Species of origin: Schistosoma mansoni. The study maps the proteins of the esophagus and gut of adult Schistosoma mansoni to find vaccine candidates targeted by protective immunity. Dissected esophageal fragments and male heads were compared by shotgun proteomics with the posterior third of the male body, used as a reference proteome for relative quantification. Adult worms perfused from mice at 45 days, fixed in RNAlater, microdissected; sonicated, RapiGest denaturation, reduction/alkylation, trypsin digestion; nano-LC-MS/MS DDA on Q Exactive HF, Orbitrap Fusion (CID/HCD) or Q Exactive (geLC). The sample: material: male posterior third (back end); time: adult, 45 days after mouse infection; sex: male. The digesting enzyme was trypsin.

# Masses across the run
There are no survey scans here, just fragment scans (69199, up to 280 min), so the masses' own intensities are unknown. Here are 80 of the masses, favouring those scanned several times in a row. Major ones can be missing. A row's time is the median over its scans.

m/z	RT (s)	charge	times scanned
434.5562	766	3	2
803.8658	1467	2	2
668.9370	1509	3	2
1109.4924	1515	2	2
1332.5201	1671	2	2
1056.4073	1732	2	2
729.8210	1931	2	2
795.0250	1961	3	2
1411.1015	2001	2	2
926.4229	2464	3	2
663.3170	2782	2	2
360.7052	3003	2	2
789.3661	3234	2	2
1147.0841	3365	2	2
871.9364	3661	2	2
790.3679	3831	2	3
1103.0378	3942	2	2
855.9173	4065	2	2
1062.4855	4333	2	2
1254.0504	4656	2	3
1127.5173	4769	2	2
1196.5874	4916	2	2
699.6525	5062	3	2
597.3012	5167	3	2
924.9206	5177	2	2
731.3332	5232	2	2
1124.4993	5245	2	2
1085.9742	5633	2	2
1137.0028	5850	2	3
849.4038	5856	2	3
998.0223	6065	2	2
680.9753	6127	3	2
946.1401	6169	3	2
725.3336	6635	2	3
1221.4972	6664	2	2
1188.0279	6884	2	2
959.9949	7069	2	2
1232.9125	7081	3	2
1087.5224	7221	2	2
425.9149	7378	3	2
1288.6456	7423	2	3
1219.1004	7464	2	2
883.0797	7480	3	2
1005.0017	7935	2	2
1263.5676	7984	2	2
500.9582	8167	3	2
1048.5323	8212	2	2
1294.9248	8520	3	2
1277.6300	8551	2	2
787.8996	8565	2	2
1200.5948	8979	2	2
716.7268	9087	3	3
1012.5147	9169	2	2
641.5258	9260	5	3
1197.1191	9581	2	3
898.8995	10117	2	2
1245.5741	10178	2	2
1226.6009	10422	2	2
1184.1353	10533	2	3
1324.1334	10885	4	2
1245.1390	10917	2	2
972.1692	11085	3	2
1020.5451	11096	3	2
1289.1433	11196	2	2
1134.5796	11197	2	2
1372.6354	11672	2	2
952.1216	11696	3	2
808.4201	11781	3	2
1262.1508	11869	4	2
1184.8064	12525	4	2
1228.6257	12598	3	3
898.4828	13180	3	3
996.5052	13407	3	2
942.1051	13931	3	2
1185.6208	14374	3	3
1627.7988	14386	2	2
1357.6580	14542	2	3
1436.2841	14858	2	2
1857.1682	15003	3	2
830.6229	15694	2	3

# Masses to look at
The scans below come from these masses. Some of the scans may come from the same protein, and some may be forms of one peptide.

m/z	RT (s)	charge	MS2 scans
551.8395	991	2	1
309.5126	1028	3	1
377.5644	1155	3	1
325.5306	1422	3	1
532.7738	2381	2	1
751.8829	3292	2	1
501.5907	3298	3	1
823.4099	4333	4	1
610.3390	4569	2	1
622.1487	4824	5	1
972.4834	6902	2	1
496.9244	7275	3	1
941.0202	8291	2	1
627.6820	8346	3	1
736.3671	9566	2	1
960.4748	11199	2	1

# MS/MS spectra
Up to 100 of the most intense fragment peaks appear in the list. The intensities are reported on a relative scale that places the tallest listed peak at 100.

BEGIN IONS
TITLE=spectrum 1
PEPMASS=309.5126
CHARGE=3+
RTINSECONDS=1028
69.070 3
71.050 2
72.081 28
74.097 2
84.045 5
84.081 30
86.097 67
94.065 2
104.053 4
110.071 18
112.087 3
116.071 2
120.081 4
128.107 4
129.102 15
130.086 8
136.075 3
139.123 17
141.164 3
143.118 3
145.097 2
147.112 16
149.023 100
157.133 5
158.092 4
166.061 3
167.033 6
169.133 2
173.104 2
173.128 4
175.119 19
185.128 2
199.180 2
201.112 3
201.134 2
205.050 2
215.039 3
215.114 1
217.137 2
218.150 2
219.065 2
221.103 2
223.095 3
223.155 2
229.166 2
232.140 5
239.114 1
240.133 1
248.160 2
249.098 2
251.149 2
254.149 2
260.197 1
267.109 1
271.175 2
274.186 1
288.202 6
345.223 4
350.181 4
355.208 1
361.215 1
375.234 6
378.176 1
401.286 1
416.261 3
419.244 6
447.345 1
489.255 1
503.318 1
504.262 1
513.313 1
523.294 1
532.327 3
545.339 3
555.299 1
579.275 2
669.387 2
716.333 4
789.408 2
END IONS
Peak labels: 175.119 is y1 +R, 288.202 is y2 +L, 419.244 is y3 +M, 532.327 is y4 +L, 669.387 is y5 +H, 158.092 is y1-NH3, 271.175 is y2-NH3, 240.133 is b2-H2O, 378.176 is b3-NH3, 84.045 is immonium E-H2O, 84.081 is immonium K-NH3, 86.097 is immonium L/I, 104.053 is immonium M, 110.071 is immonium H, 112.087 is immonium R-NH3
Matches: {"KEHLMLR": "very high, 99%"}
From: phosphorylase kinase (G4V683)

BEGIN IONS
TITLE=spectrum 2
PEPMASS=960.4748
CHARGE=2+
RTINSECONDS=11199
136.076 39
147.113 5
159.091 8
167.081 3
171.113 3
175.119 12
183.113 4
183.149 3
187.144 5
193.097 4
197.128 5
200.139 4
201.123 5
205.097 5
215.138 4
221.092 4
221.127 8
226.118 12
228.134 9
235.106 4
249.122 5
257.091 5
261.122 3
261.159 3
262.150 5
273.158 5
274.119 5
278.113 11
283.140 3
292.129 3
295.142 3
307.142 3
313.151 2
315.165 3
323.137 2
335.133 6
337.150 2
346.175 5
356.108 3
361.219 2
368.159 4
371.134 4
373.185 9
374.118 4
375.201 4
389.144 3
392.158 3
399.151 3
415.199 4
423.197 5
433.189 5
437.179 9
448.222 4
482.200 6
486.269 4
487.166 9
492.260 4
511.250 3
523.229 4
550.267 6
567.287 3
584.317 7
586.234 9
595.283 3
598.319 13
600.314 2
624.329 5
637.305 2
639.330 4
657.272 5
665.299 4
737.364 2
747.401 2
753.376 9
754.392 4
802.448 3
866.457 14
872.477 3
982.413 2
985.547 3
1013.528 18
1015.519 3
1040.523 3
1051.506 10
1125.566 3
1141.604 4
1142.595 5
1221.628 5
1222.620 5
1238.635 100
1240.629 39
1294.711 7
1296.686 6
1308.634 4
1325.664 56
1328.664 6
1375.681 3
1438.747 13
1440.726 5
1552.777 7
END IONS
Peak labels: 175.119 is y1 +R, 262.150 is y2 +S, 361.219 is y3 +V, 492.260 is y4 +M, 639.330 is y5 +F, 753.376 is y6 +N, 866.457 is y7 +I, 1013.528 is y8 +F, 1238.635 is y10 +PQ, 1325.664 is y11 +S, 1438.747 is y12 +L, 1552.777 is y13 +N, 205.097 is b2 +FG, 368.159 is b3 +Y, 482.200 is b4 +N, 595.283 is b5 +L, 1221.628 is y10-NH3, 1308.634 is y11-NH3, 665.299 is b6-NH3, 183.113 is int. LS-H2O, 193.097 is int. GY-CO, 200.139 is int. NL-CO, 201.123 is int. LS, 221.092 is int. GY, 226.118 is int. PQ, 228.134 is int. NL, 261.159 is int. FI, 278.113 is int. YN, 295.142 is int. SPQ-H2O, 313.151 is int. SPQ, 315.165 is int. NLS, 335.133 is int. GYN, 373.185 is int. PQF, 375.201 is int. FIN, 448.222 is int. GYNL, 486.269 is int. PQFI, 600.314 is int. PQFIN, 136.076 is immonium Y
Matches: {"FGYNLSPQFINFMVSR": "very high, 99%"}
From: Programmed cell death protein, putative (G4LZ74)

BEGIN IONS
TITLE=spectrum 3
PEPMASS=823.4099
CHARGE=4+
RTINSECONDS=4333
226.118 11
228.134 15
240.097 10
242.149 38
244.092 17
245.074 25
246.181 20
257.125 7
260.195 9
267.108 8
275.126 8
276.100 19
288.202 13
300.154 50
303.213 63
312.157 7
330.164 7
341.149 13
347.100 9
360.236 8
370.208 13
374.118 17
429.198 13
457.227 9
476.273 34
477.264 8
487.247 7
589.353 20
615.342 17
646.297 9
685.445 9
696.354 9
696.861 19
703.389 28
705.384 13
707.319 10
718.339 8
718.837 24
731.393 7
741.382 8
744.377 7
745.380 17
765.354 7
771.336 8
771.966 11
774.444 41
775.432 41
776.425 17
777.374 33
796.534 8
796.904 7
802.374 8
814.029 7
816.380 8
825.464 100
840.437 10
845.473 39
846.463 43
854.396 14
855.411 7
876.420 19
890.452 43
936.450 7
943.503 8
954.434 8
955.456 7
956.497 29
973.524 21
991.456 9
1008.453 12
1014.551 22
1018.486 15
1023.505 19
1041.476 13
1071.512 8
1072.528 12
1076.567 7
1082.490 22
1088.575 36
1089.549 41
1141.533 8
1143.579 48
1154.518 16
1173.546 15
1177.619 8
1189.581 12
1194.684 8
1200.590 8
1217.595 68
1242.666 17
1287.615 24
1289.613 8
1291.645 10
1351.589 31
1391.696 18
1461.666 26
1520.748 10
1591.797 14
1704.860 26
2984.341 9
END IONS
Peak labels: none
Matches: unidentified
A peptide near this m/z would explain some peaks: LADEEDQAANLTEVK, charge 2, m/z 823.40; its peaks: 246.181 is y2, 300.154 is b3, 429.198 is b4, 476.273 is y4, 589.353 is y5, 845.473 is y8, 1217.595 is y11, 1461.666 is y13

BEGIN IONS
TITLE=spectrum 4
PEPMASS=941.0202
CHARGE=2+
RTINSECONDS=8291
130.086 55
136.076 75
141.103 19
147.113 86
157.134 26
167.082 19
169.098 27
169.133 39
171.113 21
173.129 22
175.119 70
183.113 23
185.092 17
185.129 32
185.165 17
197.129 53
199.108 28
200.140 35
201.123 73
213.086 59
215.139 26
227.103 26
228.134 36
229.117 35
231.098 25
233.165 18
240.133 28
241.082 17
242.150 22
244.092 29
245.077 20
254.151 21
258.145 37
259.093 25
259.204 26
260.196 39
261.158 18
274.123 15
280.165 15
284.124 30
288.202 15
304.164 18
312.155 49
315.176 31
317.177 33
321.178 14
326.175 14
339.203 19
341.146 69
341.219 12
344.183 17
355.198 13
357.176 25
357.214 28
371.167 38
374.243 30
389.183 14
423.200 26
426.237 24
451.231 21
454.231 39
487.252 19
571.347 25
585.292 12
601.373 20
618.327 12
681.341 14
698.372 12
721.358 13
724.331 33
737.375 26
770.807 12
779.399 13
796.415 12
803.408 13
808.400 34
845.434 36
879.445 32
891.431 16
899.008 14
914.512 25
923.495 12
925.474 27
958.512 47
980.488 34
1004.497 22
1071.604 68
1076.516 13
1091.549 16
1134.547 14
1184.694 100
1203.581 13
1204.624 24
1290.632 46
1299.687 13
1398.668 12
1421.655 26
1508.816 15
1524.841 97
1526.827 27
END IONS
Peak labels: 147.113 is y1 +K, 260.196 is y2 +I, 374.243 is y3 +N, 601.373 is y5 +NL, 845.434 is y7 +DE, 958.512 is y8 +L, 1071.604 is y9 +L, 1184.694 is y10 +I, 1524.841 is y13 +PEN, 229.117 is b2 +DL, 357.214 is b3 +K, 130.086 is y1-NH3, 339.203 is b3-H2O, 201.123 is a2, 341.146 is int. PEN, 341.219 is int. NIL, 355.198 is int. KPE, 357.176 is int. ENI, 454.231 is int. PENI
Matches: {"DLKPENILLDENLNIK": "very high, 99%"}
From: phosphorylase kinase (G4V683)

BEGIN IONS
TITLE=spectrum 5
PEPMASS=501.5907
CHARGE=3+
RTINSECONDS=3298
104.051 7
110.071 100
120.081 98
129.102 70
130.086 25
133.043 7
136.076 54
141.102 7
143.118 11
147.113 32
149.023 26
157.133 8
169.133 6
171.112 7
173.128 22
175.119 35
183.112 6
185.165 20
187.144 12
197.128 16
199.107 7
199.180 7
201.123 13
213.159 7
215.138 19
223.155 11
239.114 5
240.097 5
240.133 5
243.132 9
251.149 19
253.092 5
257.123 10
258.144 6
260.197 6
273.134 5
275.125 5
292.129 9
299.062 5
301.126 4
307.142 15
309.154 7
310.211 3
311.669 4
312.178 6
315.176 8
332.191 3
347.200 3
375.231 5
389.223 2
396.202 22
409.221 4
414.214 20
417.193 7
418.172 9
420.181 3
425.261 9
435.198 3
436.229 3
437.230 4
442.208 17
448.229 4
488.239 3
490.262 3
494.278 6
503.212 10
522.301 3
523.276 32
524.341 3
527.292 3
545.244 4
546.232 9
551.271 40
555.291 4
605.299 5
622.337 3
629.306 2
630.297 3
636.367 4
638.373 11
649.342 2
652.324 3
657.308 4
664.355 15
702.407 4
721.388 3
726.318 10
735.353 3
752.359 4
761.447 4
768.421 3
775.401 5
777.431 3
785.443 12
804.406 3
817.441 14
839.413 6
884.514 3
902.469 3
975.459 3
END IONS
Peak labels: 147.113 is y1 +K, 307.142 is y2 +C(+57.02), 435.198 is y3 +Q, 726.318 is y5 +YQ, 839.413 is y6 +L, 251.149 is b2 +HL, 414.214 is b3 +Y, 551.271 is b4 +H, 664.355 is b5 +L, 389.223 is b6 2+ +L, 129.102 is y1-H2O, 130.086 is y1-NH3, 417.193 is y3-H2O, 418.172 is y3-NH3, 545.244 is y4-H2O, 546.232 is y4-NH3, 396.202 is b3-H2O, 223.155 is a2, 523.276 is a4, 527.292 is int. LYHL, 110.071 is immonium H, 133.043 is immonium C(cam), 136.076 is immonium Y
Matches: {"HLYHLLYQQC(+57.02)K": "very high, 99%"}
From: Ribosomal protein L19 (A0A5K4FF17)

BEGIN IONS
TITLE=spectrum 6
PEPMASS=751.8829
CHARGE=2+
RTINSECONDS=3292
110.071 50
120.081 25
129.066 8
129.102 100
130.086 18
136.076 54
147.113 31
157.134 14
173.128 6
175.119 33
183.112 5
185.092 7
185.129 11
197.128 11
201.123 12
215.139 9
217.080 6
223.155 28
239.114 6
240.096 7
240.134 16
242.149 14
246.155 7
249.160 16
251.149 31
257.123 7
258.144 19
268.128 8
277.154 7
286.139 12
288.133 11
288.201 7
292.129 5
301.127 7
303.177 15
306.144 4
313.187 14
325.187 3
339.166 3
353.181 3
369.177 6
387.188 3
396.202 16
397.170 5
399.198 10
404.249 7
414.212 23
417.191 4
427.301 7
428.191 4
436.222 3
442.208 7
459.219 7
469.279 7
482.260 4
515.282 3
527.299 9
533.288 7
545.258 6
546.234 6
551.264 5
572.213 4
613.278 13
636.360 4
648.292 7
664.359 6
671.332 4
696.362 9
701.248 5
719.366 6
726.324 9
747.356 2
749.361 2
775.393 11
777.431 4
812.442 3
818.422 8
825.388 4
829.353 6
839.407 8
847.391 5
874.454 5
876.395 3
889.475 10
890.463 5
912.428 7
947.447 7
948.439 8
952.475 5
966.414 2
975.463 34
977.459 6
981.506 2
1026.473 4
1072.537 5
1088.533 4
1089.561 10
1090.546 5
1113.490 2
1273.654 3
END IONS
The same neutral mass as scan 5, in a different charge state and at about the same time. The peaks in common include that scan's b2, b3, b4, b5, y1, y5 and y6.
Peak labels: 147.113 is y1 +K, 726.324 is y5, 839.407 is y6 +L, 952.475 is y7 +L, 1089.561 is y8 +H, 251.149 is b2 +HL, 414.212 is b3 +Y, 551.264 is b4 +H, 664.359 is b5 +L, 777.431 is b6 +L, 129.102 is y1-H2O, 130.086 is y1-NH3, 417.191 is y3-H2O, 546.234 is y4-NH3, 1072.537 is y8-NH3, 396.202 is b3-H2O, 223.155 is a2, 636.360 is a5, 527.299 is int. LYHL, 110.071 is immonium H, 136.076 is immonium Y
Matches: {"HLYHLLYQQC(+57.02)K": "very high, 99%"}
From: Ribosomal protein L19 (A0A5K4FF17)
Apparently also in the isolation window: IAQIKEEMEASNSEYEKEK, charge 3, m/z 752.69; its peaks: 185.129 is b2, 313.187 is b3, 404.249 is y3, 533.288 is y4, 912.428 is y7, 1026.473 is y8

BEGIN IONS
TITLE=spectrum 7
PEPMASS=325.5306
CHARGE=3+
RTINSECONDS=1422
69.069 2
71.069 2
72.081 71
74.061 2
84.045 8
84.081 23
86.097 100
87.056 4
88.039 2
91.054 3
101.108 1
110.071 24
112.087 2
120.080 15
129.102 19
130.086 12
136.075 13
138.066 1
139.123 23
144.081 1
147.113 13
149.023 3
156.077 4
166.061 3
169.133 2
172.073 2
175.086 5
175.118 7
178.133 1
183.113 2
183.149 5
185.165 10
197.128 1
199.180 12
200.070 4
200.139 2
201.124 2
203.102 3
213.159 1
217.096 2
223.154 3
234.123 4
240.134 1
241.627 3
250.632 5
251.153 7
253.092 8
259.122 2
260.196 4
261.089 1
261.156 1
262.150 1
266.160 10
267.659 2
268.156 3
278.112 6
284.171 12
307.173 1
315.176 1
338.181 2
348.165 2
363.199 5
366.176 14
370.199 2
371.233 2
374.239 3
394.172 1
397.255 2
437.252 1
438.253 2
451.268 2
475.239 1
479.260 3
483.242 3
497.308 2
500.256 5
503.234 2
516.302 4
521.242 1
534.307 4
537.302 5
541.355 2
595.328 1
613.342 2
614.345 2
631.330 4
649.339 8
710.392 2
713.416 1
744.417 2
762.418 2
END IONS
Peak labels: 147.113 is y1 +K, 74.061 is y1 2+, 284.171 is y2 +H, 397.255 is y3 +I, 534.307 is y4 +H, 267.659 is y4 2+, 649.339 is y5 +D, 762.418 is y6 +I, 438.253 is y7 2+ +L, 213.159 is b2 +VL, 129.102 is y1-H2O, 130.086 is y1-NH3, 266.160 is y2-H2O, 516.302 is y4-H2O, 631.330 is y5-H2O, 744.417 is y6-H2O, 185.165 is a2, 253.092 is int. DH, 366.176 is int. IDH, 479.260 is int. LIDH, 503.234 is int. DHIH, 72.081 is immonium V, 84.081 is immonium K-NH3, 86.097 is immonium L/I, 88.039 is immonium D, 101.108 is immonium K, 110.071 is immonium H
Matches: {"VLIDHIHK": "very high, 99%"}
From: Ribosomal protein L19 (A0A5K4FF17)

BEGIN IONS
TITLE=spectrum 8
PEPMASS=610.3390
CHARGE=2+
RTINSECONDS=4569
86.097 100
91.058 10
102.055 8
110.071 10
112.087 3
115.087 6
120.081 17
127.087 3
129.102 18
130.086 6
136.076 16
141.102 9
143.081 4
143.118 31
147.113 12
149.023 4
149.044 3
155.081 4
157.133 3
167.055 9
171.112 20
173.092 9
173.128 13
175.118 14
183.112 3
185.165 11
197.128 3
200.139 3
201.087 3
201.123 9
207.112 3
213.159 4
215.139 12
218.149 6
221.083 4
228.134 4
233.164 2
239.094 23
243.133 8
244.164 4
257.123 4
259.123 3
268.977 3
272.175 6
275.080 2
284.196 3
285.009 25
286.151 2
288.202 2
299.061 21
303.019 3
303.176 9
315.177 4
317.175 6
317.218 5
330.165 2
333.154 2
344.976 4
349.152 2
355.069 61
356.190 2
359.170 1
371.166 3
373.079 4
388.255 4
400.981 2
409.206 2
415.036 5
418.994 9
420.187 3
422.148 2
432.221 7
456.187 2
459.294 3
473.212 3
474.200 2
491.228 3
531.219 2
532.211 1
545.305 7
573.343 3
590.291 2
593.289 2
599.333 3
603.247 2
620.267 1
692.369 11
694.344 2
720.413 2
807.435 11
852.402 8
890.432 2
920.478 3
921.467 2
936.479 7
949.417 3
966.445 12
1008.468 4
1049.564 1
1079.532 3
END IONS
Peak labels: 147.113 is y1 +K, 218.149 is y2 +A, 317.218 is y3 +V, 388.255 is y4 +A, 459.294 is y5 +A, 807.435 is y8 +SFN, 936.479 is y9 +E, 1049.564 is y10 +I, 171.112 is b2 +AV, 284.196 is b3 +I, 129.102 is y1-H2O, 130.086 is y1-NH3, 200.139 is y2-H2O, 201.123 is y2-NH3, 143.118 is a2, 257.123 is int. NAA, 330.165 is int. IES, 333.154 is int. FNA, 349.152 is int. SFN, 356.190 is int. NAAV, 420.187 is int. SFNA, 86.097 is immonium L/I, 102.055 is immonium E, 120.081 is immonium F
Matches: {"AVIESFNAAVAK": "very high, 99%"}
From: Ribosomal protein L19 (A0A5K4FF17)

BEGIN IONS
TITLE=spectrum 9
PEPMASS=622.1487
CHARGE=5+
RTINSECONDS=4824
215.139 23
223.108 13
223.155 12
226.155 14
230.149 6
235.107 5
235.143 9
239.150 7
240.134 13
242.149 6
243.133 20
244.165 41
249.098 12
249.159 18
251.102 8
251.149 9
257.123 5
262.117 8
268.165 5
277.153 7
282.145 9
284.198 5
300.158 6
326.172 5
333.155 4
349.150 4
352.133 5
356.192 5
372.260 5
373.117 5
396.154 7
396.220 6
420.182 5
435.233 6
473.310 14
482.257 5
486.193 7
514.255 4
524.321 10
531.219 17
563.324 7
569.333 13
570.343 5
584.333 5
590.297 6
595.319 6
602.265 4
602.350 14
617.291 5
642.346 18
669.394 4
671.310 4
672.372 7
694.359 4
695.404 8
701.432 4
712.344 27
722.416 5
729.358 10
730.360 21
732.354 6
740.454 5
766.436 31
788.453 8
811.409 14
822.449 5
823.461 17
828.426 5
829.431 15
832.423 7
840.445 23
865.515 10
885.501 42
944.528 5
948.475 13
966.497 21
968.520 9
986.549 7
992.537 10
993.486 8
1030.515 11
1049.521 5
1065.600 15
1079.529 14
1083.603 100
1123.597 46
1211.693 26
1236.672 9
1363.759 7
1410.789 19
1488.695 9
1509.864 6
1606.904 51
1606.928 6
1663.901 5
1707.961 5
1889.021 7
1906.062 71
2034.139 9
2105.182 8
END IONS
Relative to scan 8, this peptide measures about 1887.04 Da heavier. Shared peaks include scan 8's b3. Shifted by that mass: scan 8's y1 to 2034.139 (y19 here), y2 to 2105.182 (y20 here).
Peak labels: 244.165 is y2 +PK, 372.260 is y3 +K, 473.310 is y4 +T, 602.350 is y5 +E, 701.432 is y6 +V, 788.453 is y7 +S, 885.501 is y8 +P, 986.549 is y9 +T, 1083.603 is y10 +P, 1211.693 is y11 +K, 1410.789 is y13 +AQ, 1509.864 is y14 +V, 1606.928 is y15 +P, 1707.961 is y16 +T, 1906.062 is y18 +PT, 2034.139 is y19 +K, 2105.182 is y20 +A, 284.198 is b3 +AVI, 832.423 is b8, 226.155 is y2-H2O, 584.333 is y5-H2O, 1065.600 is y10-H2O, 1889.021 is y18-NH3, 944.528 is y18-H2O 2+, 482.257 is b5-H2O, 840.445 is b17-NH3 2+, 242.149 is int. AAV, 257.123 is int. NAA, 268.165 is int. PVA, 282.145 is int. PTT-H2O, 300.158 is int. PTT, 333.155 is int. FNA, 349.150 is int. SFN, 356.192 is int. NAAV, 524.321 is int. PVAQK, 642.346 is int. PSVETK
Matches: {"AVIESFNAAVAKPTTPVAQKPTPSVETKPK": "very high, 99%"}
From: Ribosomal protein L19 (A0A5K4FF17)

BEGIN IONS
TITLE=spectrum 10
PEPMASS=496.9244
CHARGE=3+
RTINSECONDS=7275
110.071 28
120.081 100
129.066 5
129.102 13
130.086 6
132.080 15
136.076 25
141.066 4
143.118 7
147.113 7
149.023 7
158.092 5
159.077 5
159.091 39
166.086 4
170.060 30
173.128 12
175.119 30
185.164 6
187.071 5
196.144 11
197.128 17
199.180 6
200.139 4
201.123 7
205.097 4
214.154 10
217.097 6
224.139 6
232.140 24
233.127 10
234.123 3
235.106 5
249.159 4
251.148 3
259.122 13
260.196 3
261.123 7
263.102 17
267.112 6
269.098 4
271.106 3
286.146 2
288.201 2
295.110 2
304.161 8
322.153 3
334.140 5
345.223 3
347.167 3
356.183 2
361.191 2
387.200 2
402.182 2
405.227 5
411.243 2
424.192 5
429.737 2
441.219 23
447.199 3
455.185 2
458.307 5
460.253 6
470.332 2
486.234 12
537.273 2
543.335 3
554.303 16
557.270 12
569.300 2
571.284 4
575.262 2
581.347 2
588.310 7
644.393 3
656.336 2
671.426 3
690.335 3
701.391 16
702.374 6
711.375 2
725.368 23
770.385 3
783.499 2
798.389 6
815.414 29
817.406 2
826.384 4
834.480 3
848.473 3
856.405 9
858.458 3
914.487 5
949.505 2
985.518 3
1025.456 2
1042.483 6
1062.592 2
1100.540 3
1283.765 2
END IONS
Peak labels: 175.119 is y1 +R, 304.161 is y2 +E, 441.219 is y3 +H, 554.303 is y4 +I, 815.414 is y6 +NF, 914.487 is y7 +V, 985.518 is y8 +A, 1100.540 is y9 +D, 158.092 is y1-NH3, 424.192 is y3-NH3, 537.273 is y4-NH3, 798.389 is y6-NH3, 224.139 is b2-H2O, 486.234 is b4-H2O, 557.270 is b5-H2O, 656.336 is b6-H2O, 770.385 is b7-H2O, 214.154 is a2, 334.140 is int. FDA, 110.071 is immonium H, 120.081 is immonium F
Matches: {"QLFDAVNFIHER": "very high, 99%"}
From: phosphorylase kinase (G4V683)
Apparently also in the isolation window: WPYWMHQLDGR, charge 3, m/z 496.90; its peaks: 232.140 is y2, 347.167 is y3, 447.199 is b3, 460.253 is y4, 588.310 is y5, 725.368 is y6, 856.405 is y7, 1042.483 is y8

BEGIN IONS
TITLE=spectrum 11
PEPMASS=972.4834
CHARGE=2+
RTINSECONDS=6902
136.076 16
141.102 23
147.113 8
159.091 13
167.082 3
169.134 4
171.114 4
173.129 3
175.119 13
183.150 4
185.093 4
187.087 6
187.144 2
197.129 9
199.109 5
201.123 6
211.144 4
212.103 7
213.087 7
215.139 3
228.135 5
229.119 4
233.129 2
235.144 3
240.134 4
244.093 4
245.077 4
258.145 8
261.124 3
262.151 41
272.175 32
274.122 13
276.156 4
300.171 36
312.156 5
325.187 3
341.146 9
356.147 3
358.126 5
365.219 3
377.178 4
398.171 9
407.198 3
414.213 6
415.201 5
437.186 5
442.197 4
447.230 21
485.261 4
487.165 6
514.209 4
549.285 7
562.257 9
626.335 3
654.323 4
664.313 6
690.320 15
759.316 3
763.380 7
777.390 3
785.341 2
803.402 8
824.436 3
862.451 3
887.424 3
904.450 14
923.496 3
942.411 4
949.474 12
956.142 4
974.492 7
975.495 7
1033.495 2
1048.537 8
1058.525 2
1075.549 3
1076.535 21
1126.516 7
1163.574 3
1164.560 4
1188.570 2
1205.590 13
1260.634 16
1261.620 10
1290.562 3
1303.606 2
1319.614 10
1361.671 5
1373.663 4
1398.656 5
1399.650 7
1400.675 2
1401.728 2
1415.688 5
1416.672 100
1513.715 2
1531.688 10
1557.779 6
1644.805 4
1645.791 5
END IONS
Peak labels: 175.119 is y1 +R, 262.151 is y2 +S, 377.178 is y3 +N(+0.98), 562.257 is y5 +NA, 690.320 is y6 +Q, 803.402 is y7 +I, 904.450 is y8 +T, 975.495 is y9 +A, 1076.535 is y10 +T, 1319.614 is y12 +NE, 1416.672 is y13 +P, 1531.688 is y14 +D, 300.171 is b2 +IW, 887.424 is y8-NH3, 1058.525 is y10-H2O, 1398.656 is y13-H2O, 1399.650 is y13-NH3, 272.175 is a2, 185.093 is int. DP-CO, 187.144 is int. TI-CO, 197.129 is int. TI-H2O, 201.123 is int. LD-CO, 212.103 is int. PN, 213.087 is int. DP, 215.139 is int. TI, 229.119 is int. LD, 244.093 is int. NE, 341.146 is int. PNE, 415.201 is int. WLD, 159.091 is immonium W
Matches: {"IWLDPNETATIQNAN(+0.98)SR": "moderate, 80%", "IWLDPNETATIQN(+0.98)ANSR": "very low, 20%"}
The doubt is over which residue is modified.
From: Ribosomal protein L19 (A0A5K4FF17)

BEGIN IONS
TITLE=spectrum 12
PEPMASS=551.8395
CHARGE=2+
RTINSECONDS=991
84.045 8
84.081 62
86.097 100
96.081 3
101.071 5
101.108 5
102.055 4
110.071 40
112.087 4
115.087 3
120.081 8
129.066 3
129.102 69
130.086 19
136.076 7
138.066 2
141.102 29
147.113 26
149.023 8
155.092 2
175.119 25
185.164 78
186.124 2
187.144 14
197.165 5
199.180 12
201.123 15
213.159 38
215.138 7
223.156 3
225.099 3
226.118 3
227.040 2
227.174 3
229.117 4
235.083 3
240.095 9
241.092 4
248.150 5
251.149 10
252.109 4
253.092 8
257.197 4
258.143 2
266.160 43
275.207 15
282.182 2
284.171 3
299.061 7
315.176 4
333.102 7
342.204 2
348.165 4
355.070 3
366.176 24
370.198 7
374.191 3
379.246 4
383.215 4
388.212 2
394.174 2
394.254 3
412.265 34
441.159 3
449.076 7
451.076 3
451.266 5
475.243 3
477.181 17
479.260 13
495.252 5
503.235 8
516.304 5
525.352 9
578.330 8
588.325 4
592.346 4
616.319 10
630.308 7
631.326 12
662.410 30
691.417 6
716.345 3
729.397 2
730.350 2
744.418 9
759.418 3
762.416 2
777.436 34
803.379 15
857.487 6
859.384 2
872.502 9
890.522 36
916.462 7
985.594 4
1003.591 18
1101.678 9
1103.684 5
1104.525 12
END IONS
Against scan 7, this peptide measures about 128.09 Da heavier. The peaks in common include scan 7's b2 and y1. Moved by the same mass: scan 7's y2 to 412.265 (y3 here), y3 to 525.352 (y4 here), y4 to 662.410 (y5 here), y5 to 777.436 (y6 here), y6 to 890.522 (y7 here).
Peak labels: 147.113 is y1 +K, 275.207 is y2 +K, 412.265 is y3 +H, 525.352 is y4 +I, 662.410 is y5 +H, 777.436 is y6 +D, 890.522 is y7 +I, 1003.591 is y8 +L, 213.159 is b2 +VL, 578.330 is b5 +IDH, 691.417 is b6 +I, 129.102 is y1-H2O, 130.086 is y1-NH3, 257.197 is y2-H2O, 394.254 is y3-H2O, 759.418 is y6-H2O, 872.502 is y7-H2O, 985.594 is y8-H2O, 185.164 is a2, 199.180 is int. LI-CO, 201.123 is int. ID-CO, 223.156 is int. HI-CO, 225.099 is int. DH-CO, 227.174 is int. LI, 229.117 is int. ID, 251.149 is int. HI, 253.092 is int. DH, 266.160 is int. HK, 342.204 is int. LID, 366.176 is int. IDH, 379.246 is int. IHK, 388.212 is int. HIH, 479.260 is int. LIDH, 503.235 is int. DHIH, 516.304 is int. HIHK, 84.081 is immonium K-NH3, 86.097 is immonium L/I, 101.108 is immonium K, 110.071 is immonium H
Matches: {"VLIDHIHKK": "very high, 99%"}
From: Ribosomal protein L19 (A0A5K4FF17)

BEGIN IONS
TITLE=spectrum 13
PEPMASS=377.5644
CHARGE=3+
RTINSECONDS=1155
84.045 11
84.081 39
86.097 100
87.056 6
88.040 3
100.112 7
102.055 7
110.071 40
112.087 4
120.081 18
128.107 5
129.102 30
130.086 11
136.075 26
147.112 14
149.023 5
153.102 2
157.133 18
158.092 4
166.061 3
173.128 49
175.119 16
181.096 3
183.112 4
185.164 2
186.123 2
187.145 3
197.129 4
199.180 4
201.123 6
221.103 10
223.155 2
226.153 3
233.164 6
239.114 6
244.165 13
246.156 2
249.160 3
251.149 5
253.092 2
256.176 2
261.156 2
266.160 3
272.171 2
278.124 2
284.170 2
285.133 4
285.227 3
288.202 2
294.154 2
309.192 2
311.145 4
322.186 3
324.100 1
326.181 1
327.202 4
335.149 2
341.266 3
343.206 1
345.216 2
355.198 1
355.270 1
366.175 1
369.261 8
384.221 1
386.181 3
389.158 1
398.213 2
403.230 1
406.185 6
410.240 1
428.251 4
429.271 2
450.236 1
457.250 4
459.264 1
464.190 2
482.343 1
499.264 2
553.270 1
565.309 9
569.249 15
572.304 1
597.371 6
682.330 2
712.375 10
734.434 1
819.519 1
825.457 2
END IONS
Relative to scan 7, the neutral mass is about 156.10 Da heavier. The peaks in common include that scan's y1 and y2. Moved by the same mass: that scan's b2 to 369.261 (b3 here).
Peak labels: 147.112 is y1 +K, 284.170 is y2 +H, 256.176 is b2 +RV, 369.261 is b3 +L, 482.343 is b4 +I, 597.371 is b5 +D, 734.434 is b6 +H, 129.102 is y1-H2O, 130.086 is y1-NH3, 266.160 is y2-H2O, 120.081 is b2-NH3 2+, 233.164 is b4-NH3 2+, 341.266 is a3, 366.175 is int. IDH, 84.081 is immonium K-NH3, 86.097 is immonium L/I, 88.040 is immonium D, 110.071 is immonium H, 112.087 is immonium R-NH3
Matches: {"RVLIDHIHK": "very high, 99%"}
From: Ribosomal protein L19 (A0A5K4FF17)

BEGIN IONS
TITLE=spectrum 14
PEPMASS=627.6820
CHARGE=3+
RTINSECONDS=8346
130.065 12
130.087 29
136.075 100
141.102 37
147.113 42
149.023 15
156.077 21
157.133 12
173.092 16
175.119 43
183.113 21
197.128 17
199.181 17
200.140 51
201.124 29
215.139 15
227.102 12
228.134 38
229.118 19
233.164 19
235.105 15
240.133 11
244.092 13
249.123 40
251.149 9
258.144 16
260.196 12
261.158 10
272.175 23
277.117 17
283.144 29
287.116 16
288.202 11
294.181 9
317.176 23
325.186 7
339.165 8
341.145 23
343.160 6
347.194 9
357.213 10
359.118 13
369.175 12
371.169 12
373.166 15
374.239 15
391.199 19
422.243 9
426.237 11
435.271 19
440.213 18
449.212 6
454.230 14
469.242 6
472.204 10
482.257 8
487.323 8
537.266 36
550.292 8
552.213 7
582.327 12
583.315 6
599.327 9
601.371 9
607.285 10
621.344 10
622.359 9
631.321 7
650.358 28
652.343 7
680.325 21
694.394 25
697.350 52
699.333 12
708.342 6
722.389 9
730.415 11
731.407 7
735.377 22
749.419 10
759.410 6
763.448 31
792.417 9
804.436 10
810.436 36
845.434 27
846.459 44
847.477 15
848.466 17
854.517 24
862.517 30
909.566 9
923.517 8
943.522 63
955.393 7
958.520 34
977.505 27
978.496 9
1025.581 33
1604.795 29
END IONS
Same neutral mass as scan 4, in a different charge state. Recurring here: scan 4's b2, b3, y1, y2, y3, y5, y7 and y8.
Peak labels: 147.113 is y1 +K, 260.196 is y2 +I, 374.239 is y3 +N, 487.323 is y4 +L, 601.371 is y5 +N, 730.415 is y6 +E, 845.434 is y7 +D, 958.520 is y8 +L, 229.118 is b2 +DL, 357.213 is b3 +K, 697.350 is b6 +PEN, 810.436 is b7 +I, 923.517 is b8 +L, 130.087 is y1-NH3, 680.325 is b6-NH3, 792.417 is b7-H2O, 201.124 is a2, 341.145 is int. PEN, 359.118 is int. DEN, 454.230 is int. PENI, 469.242 is int. KPEN, 472.204 is int. LDEN
Matches: {"DLKPENILLDENLNIK": "very high, 99%"}
From: phosphorylase kinase (G4V683)

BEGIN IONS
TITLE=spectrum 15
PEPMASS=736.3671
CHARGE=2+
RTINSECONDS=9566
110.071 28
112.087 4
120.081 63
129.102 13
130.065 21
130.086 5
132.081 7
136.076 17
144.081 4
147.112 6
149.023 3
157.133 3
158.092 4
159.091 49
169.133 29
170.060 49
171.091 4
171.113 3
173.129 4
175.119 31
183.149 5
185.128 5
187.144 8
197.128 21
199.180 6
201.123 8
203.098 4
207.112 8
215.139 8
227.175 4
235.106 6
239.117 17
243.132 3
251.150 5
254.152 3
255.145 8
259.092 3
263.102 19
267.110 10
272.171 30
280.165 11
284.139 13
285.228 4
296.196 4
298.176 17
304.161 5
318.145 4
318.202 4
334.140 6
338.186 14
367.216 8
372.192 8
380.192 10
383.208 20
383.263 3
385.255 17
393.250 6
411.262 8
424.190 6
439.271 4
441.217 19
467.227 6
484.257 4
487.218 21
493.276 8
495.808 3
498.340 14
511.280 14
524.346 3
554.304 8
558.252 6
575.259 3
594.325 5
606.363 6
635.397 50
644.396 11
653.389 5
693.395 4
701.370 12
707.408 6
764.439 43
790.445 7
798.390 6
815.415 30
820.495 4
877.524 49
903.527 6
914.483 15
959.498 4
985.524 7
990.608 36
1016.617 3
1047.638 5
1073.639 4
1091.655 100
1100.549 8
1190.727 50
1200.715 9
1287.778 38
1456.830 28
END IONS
Compared with scan 10, the neutral mass is about 17.03 Da lighter. Recurring here: scan 10's y1, y2, y3, y4, y6, y7, y8 and y9.
Peak labels: 175.119 is y1 +R, 304.161 is y2 +E, 441.217 is y3 +H, 554.304 is y4 +I, 701.370 is y5 +F, 815.415 is y6 +N, 914.483 is y7 +V, 985.524 is y8 +A, 1100.549 is y9 +D, 372.192 is b3 +(-17.03)-QLF, 487.218 is b4 +D, 558.252 is b5 +A, 158.092 is y1-NH3, 424.190 is y3-NH3, 798.390 is y6-NH3, 484.257 is y8-H2O 2+, 207.112 is b2-H2O, 197.128 is a2, 334.140 is int. FDA, 380.192 is int. IHE, 110.071 is immonium H, 112.087 is immonium R-NH3, 120.081 is immonium F
Matches: {"(-17.03)-QLFDAVNFIHER": "very high, 99%"}
From: phosphorylase kinase (G4V683)

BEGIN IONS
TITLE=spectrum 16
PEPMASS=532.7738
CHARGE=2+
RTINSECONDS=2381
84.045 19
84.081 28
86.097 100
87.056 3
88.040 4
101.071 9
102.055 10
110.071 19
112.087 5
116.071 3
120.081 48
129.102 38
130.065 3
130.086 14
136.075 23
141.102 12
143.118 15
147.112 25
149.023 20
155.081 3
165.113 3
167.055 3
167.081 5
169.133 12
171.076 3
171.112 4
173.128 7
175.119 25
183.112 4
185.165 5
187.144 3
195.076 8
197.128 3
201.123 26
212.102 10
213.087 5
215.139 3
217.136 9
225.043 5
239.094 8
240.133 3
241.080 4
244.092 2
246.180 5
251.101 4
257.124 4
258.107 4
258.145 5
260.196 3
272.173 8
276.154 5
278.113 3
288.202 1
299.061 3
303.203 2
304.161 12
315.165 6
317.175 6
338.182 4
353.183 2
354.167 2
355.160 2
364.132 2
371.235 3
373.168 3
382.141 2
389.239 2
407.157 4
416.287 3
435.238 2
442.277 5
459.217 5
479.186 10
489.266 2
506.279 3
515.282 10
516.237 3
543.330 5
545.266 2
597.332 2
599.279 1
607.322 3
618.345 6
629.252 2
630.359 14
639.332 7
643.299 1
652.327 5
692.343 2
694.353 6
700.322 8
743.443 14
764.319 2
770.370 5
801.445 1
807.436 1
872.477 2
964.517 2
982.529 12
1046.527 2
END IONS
Peak labels: 175.119 is y1 +R, 435.238 is y3 +LM(+15.99), 506.279 is y4 +A, 607.322 is y5 +T, 304.161 is y5 2+, 694.353 is y6 +S, 807.436 is y7 +L, 258.107 is b2 +QE, 442.277 is y4-CH4SO, 630.359 is y6-CH4SO, 743.443 is y7-CH4SO, 872.477 is y8-CH4SO, 241.080 is b2-NH3, 353.183 is b3-H2O, 354.167 is b3-NH3, 101.071 is a1, 84.045 is immonium E-H2O, 86.097 is immonium L/I, 102.055 is immonium E, 112.087 is immonium R-NH3
Matches: {"QELSTALM(+15.99)R": "very high, 99%"}
From: Programmed cell death protein, putative (G4LZ74)

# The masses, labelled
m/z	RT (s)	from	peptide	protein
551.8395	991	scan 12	VLIDHIHKK	Ribosomal protein L19 (A0A5K4FF17)
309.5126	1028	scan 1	KEHLMLR	phosphorylase kinase (G4V683)
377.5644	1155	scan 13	RVLIDHIHK	Ribosomal protein L19 (A0A5K4FF17)
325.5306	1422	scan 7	VLIDHIHK	Ribosomal protein L19 (A0A5K4FF17)
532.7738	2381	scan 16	QELSTALM(+15.99)R	Programmed cell death protein, putative (G4LZ74)
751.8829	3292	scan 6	HLYHLLYQQC(+57.02)K	Ribosomal protein L19 (A0A5K4FF17)
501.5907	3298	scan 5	HLYHLLYQQC(+57.02)K	Ribosomal protein L19 (A0A5K4FF17)
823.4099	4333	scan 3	unknown	-
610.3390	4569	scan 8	AVIESFNAAVAK	Ribosomal protein L19 (A0A5K4FF17)
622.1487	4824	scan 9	AVIESFNAAVAKPTTPVAQKPTPSVETKPK	Ribosomal protein L19 (A0A5K4FF17)
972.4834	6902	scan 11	IWLDPNETATIQNAN(+0.98)SR (site uncertain)	Ribosomal protein L19 (A0A5K4FF17)
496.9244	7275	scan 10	QLFDAVNFIHER	phosphorylase kinase (G4V683)
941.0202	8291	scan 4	DLKPENILLDENLNIK	phosphorylase kinase (G4V683)
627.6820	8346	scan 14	DLKPENILLDENLNIK	phosphorylase kinase (G4V683)
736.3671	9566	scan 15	(-17.03)-QLFDAVNFIHER	phosphorylase kinase (G4V683)
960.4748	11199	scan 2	FGYNLSPQFINFMVSR	Programmed cell death protein, putative (G4LZ74)

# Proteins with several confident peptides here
- Scans 1, 4, 10, 14 and 15: 3 peptides of phosphorylase kinase (G4V683). These scans cover residues 134-145, 151-166 and 235-241 of its 426 residues.
- Scans 2 and 16: 2 peptides of Programmed cell death protein, putative (G4LZ74). These scans cover residues 91-115 of its 170 residues.
- Scans 5, 6, 7, 8, 9, 11, 12 and 13: 7 peptides of Ribosomal protein L19 (A0A5K4FF17). These scans cover residues 23-39, 119-129, 137-146 and 184-213 of its 289 residues.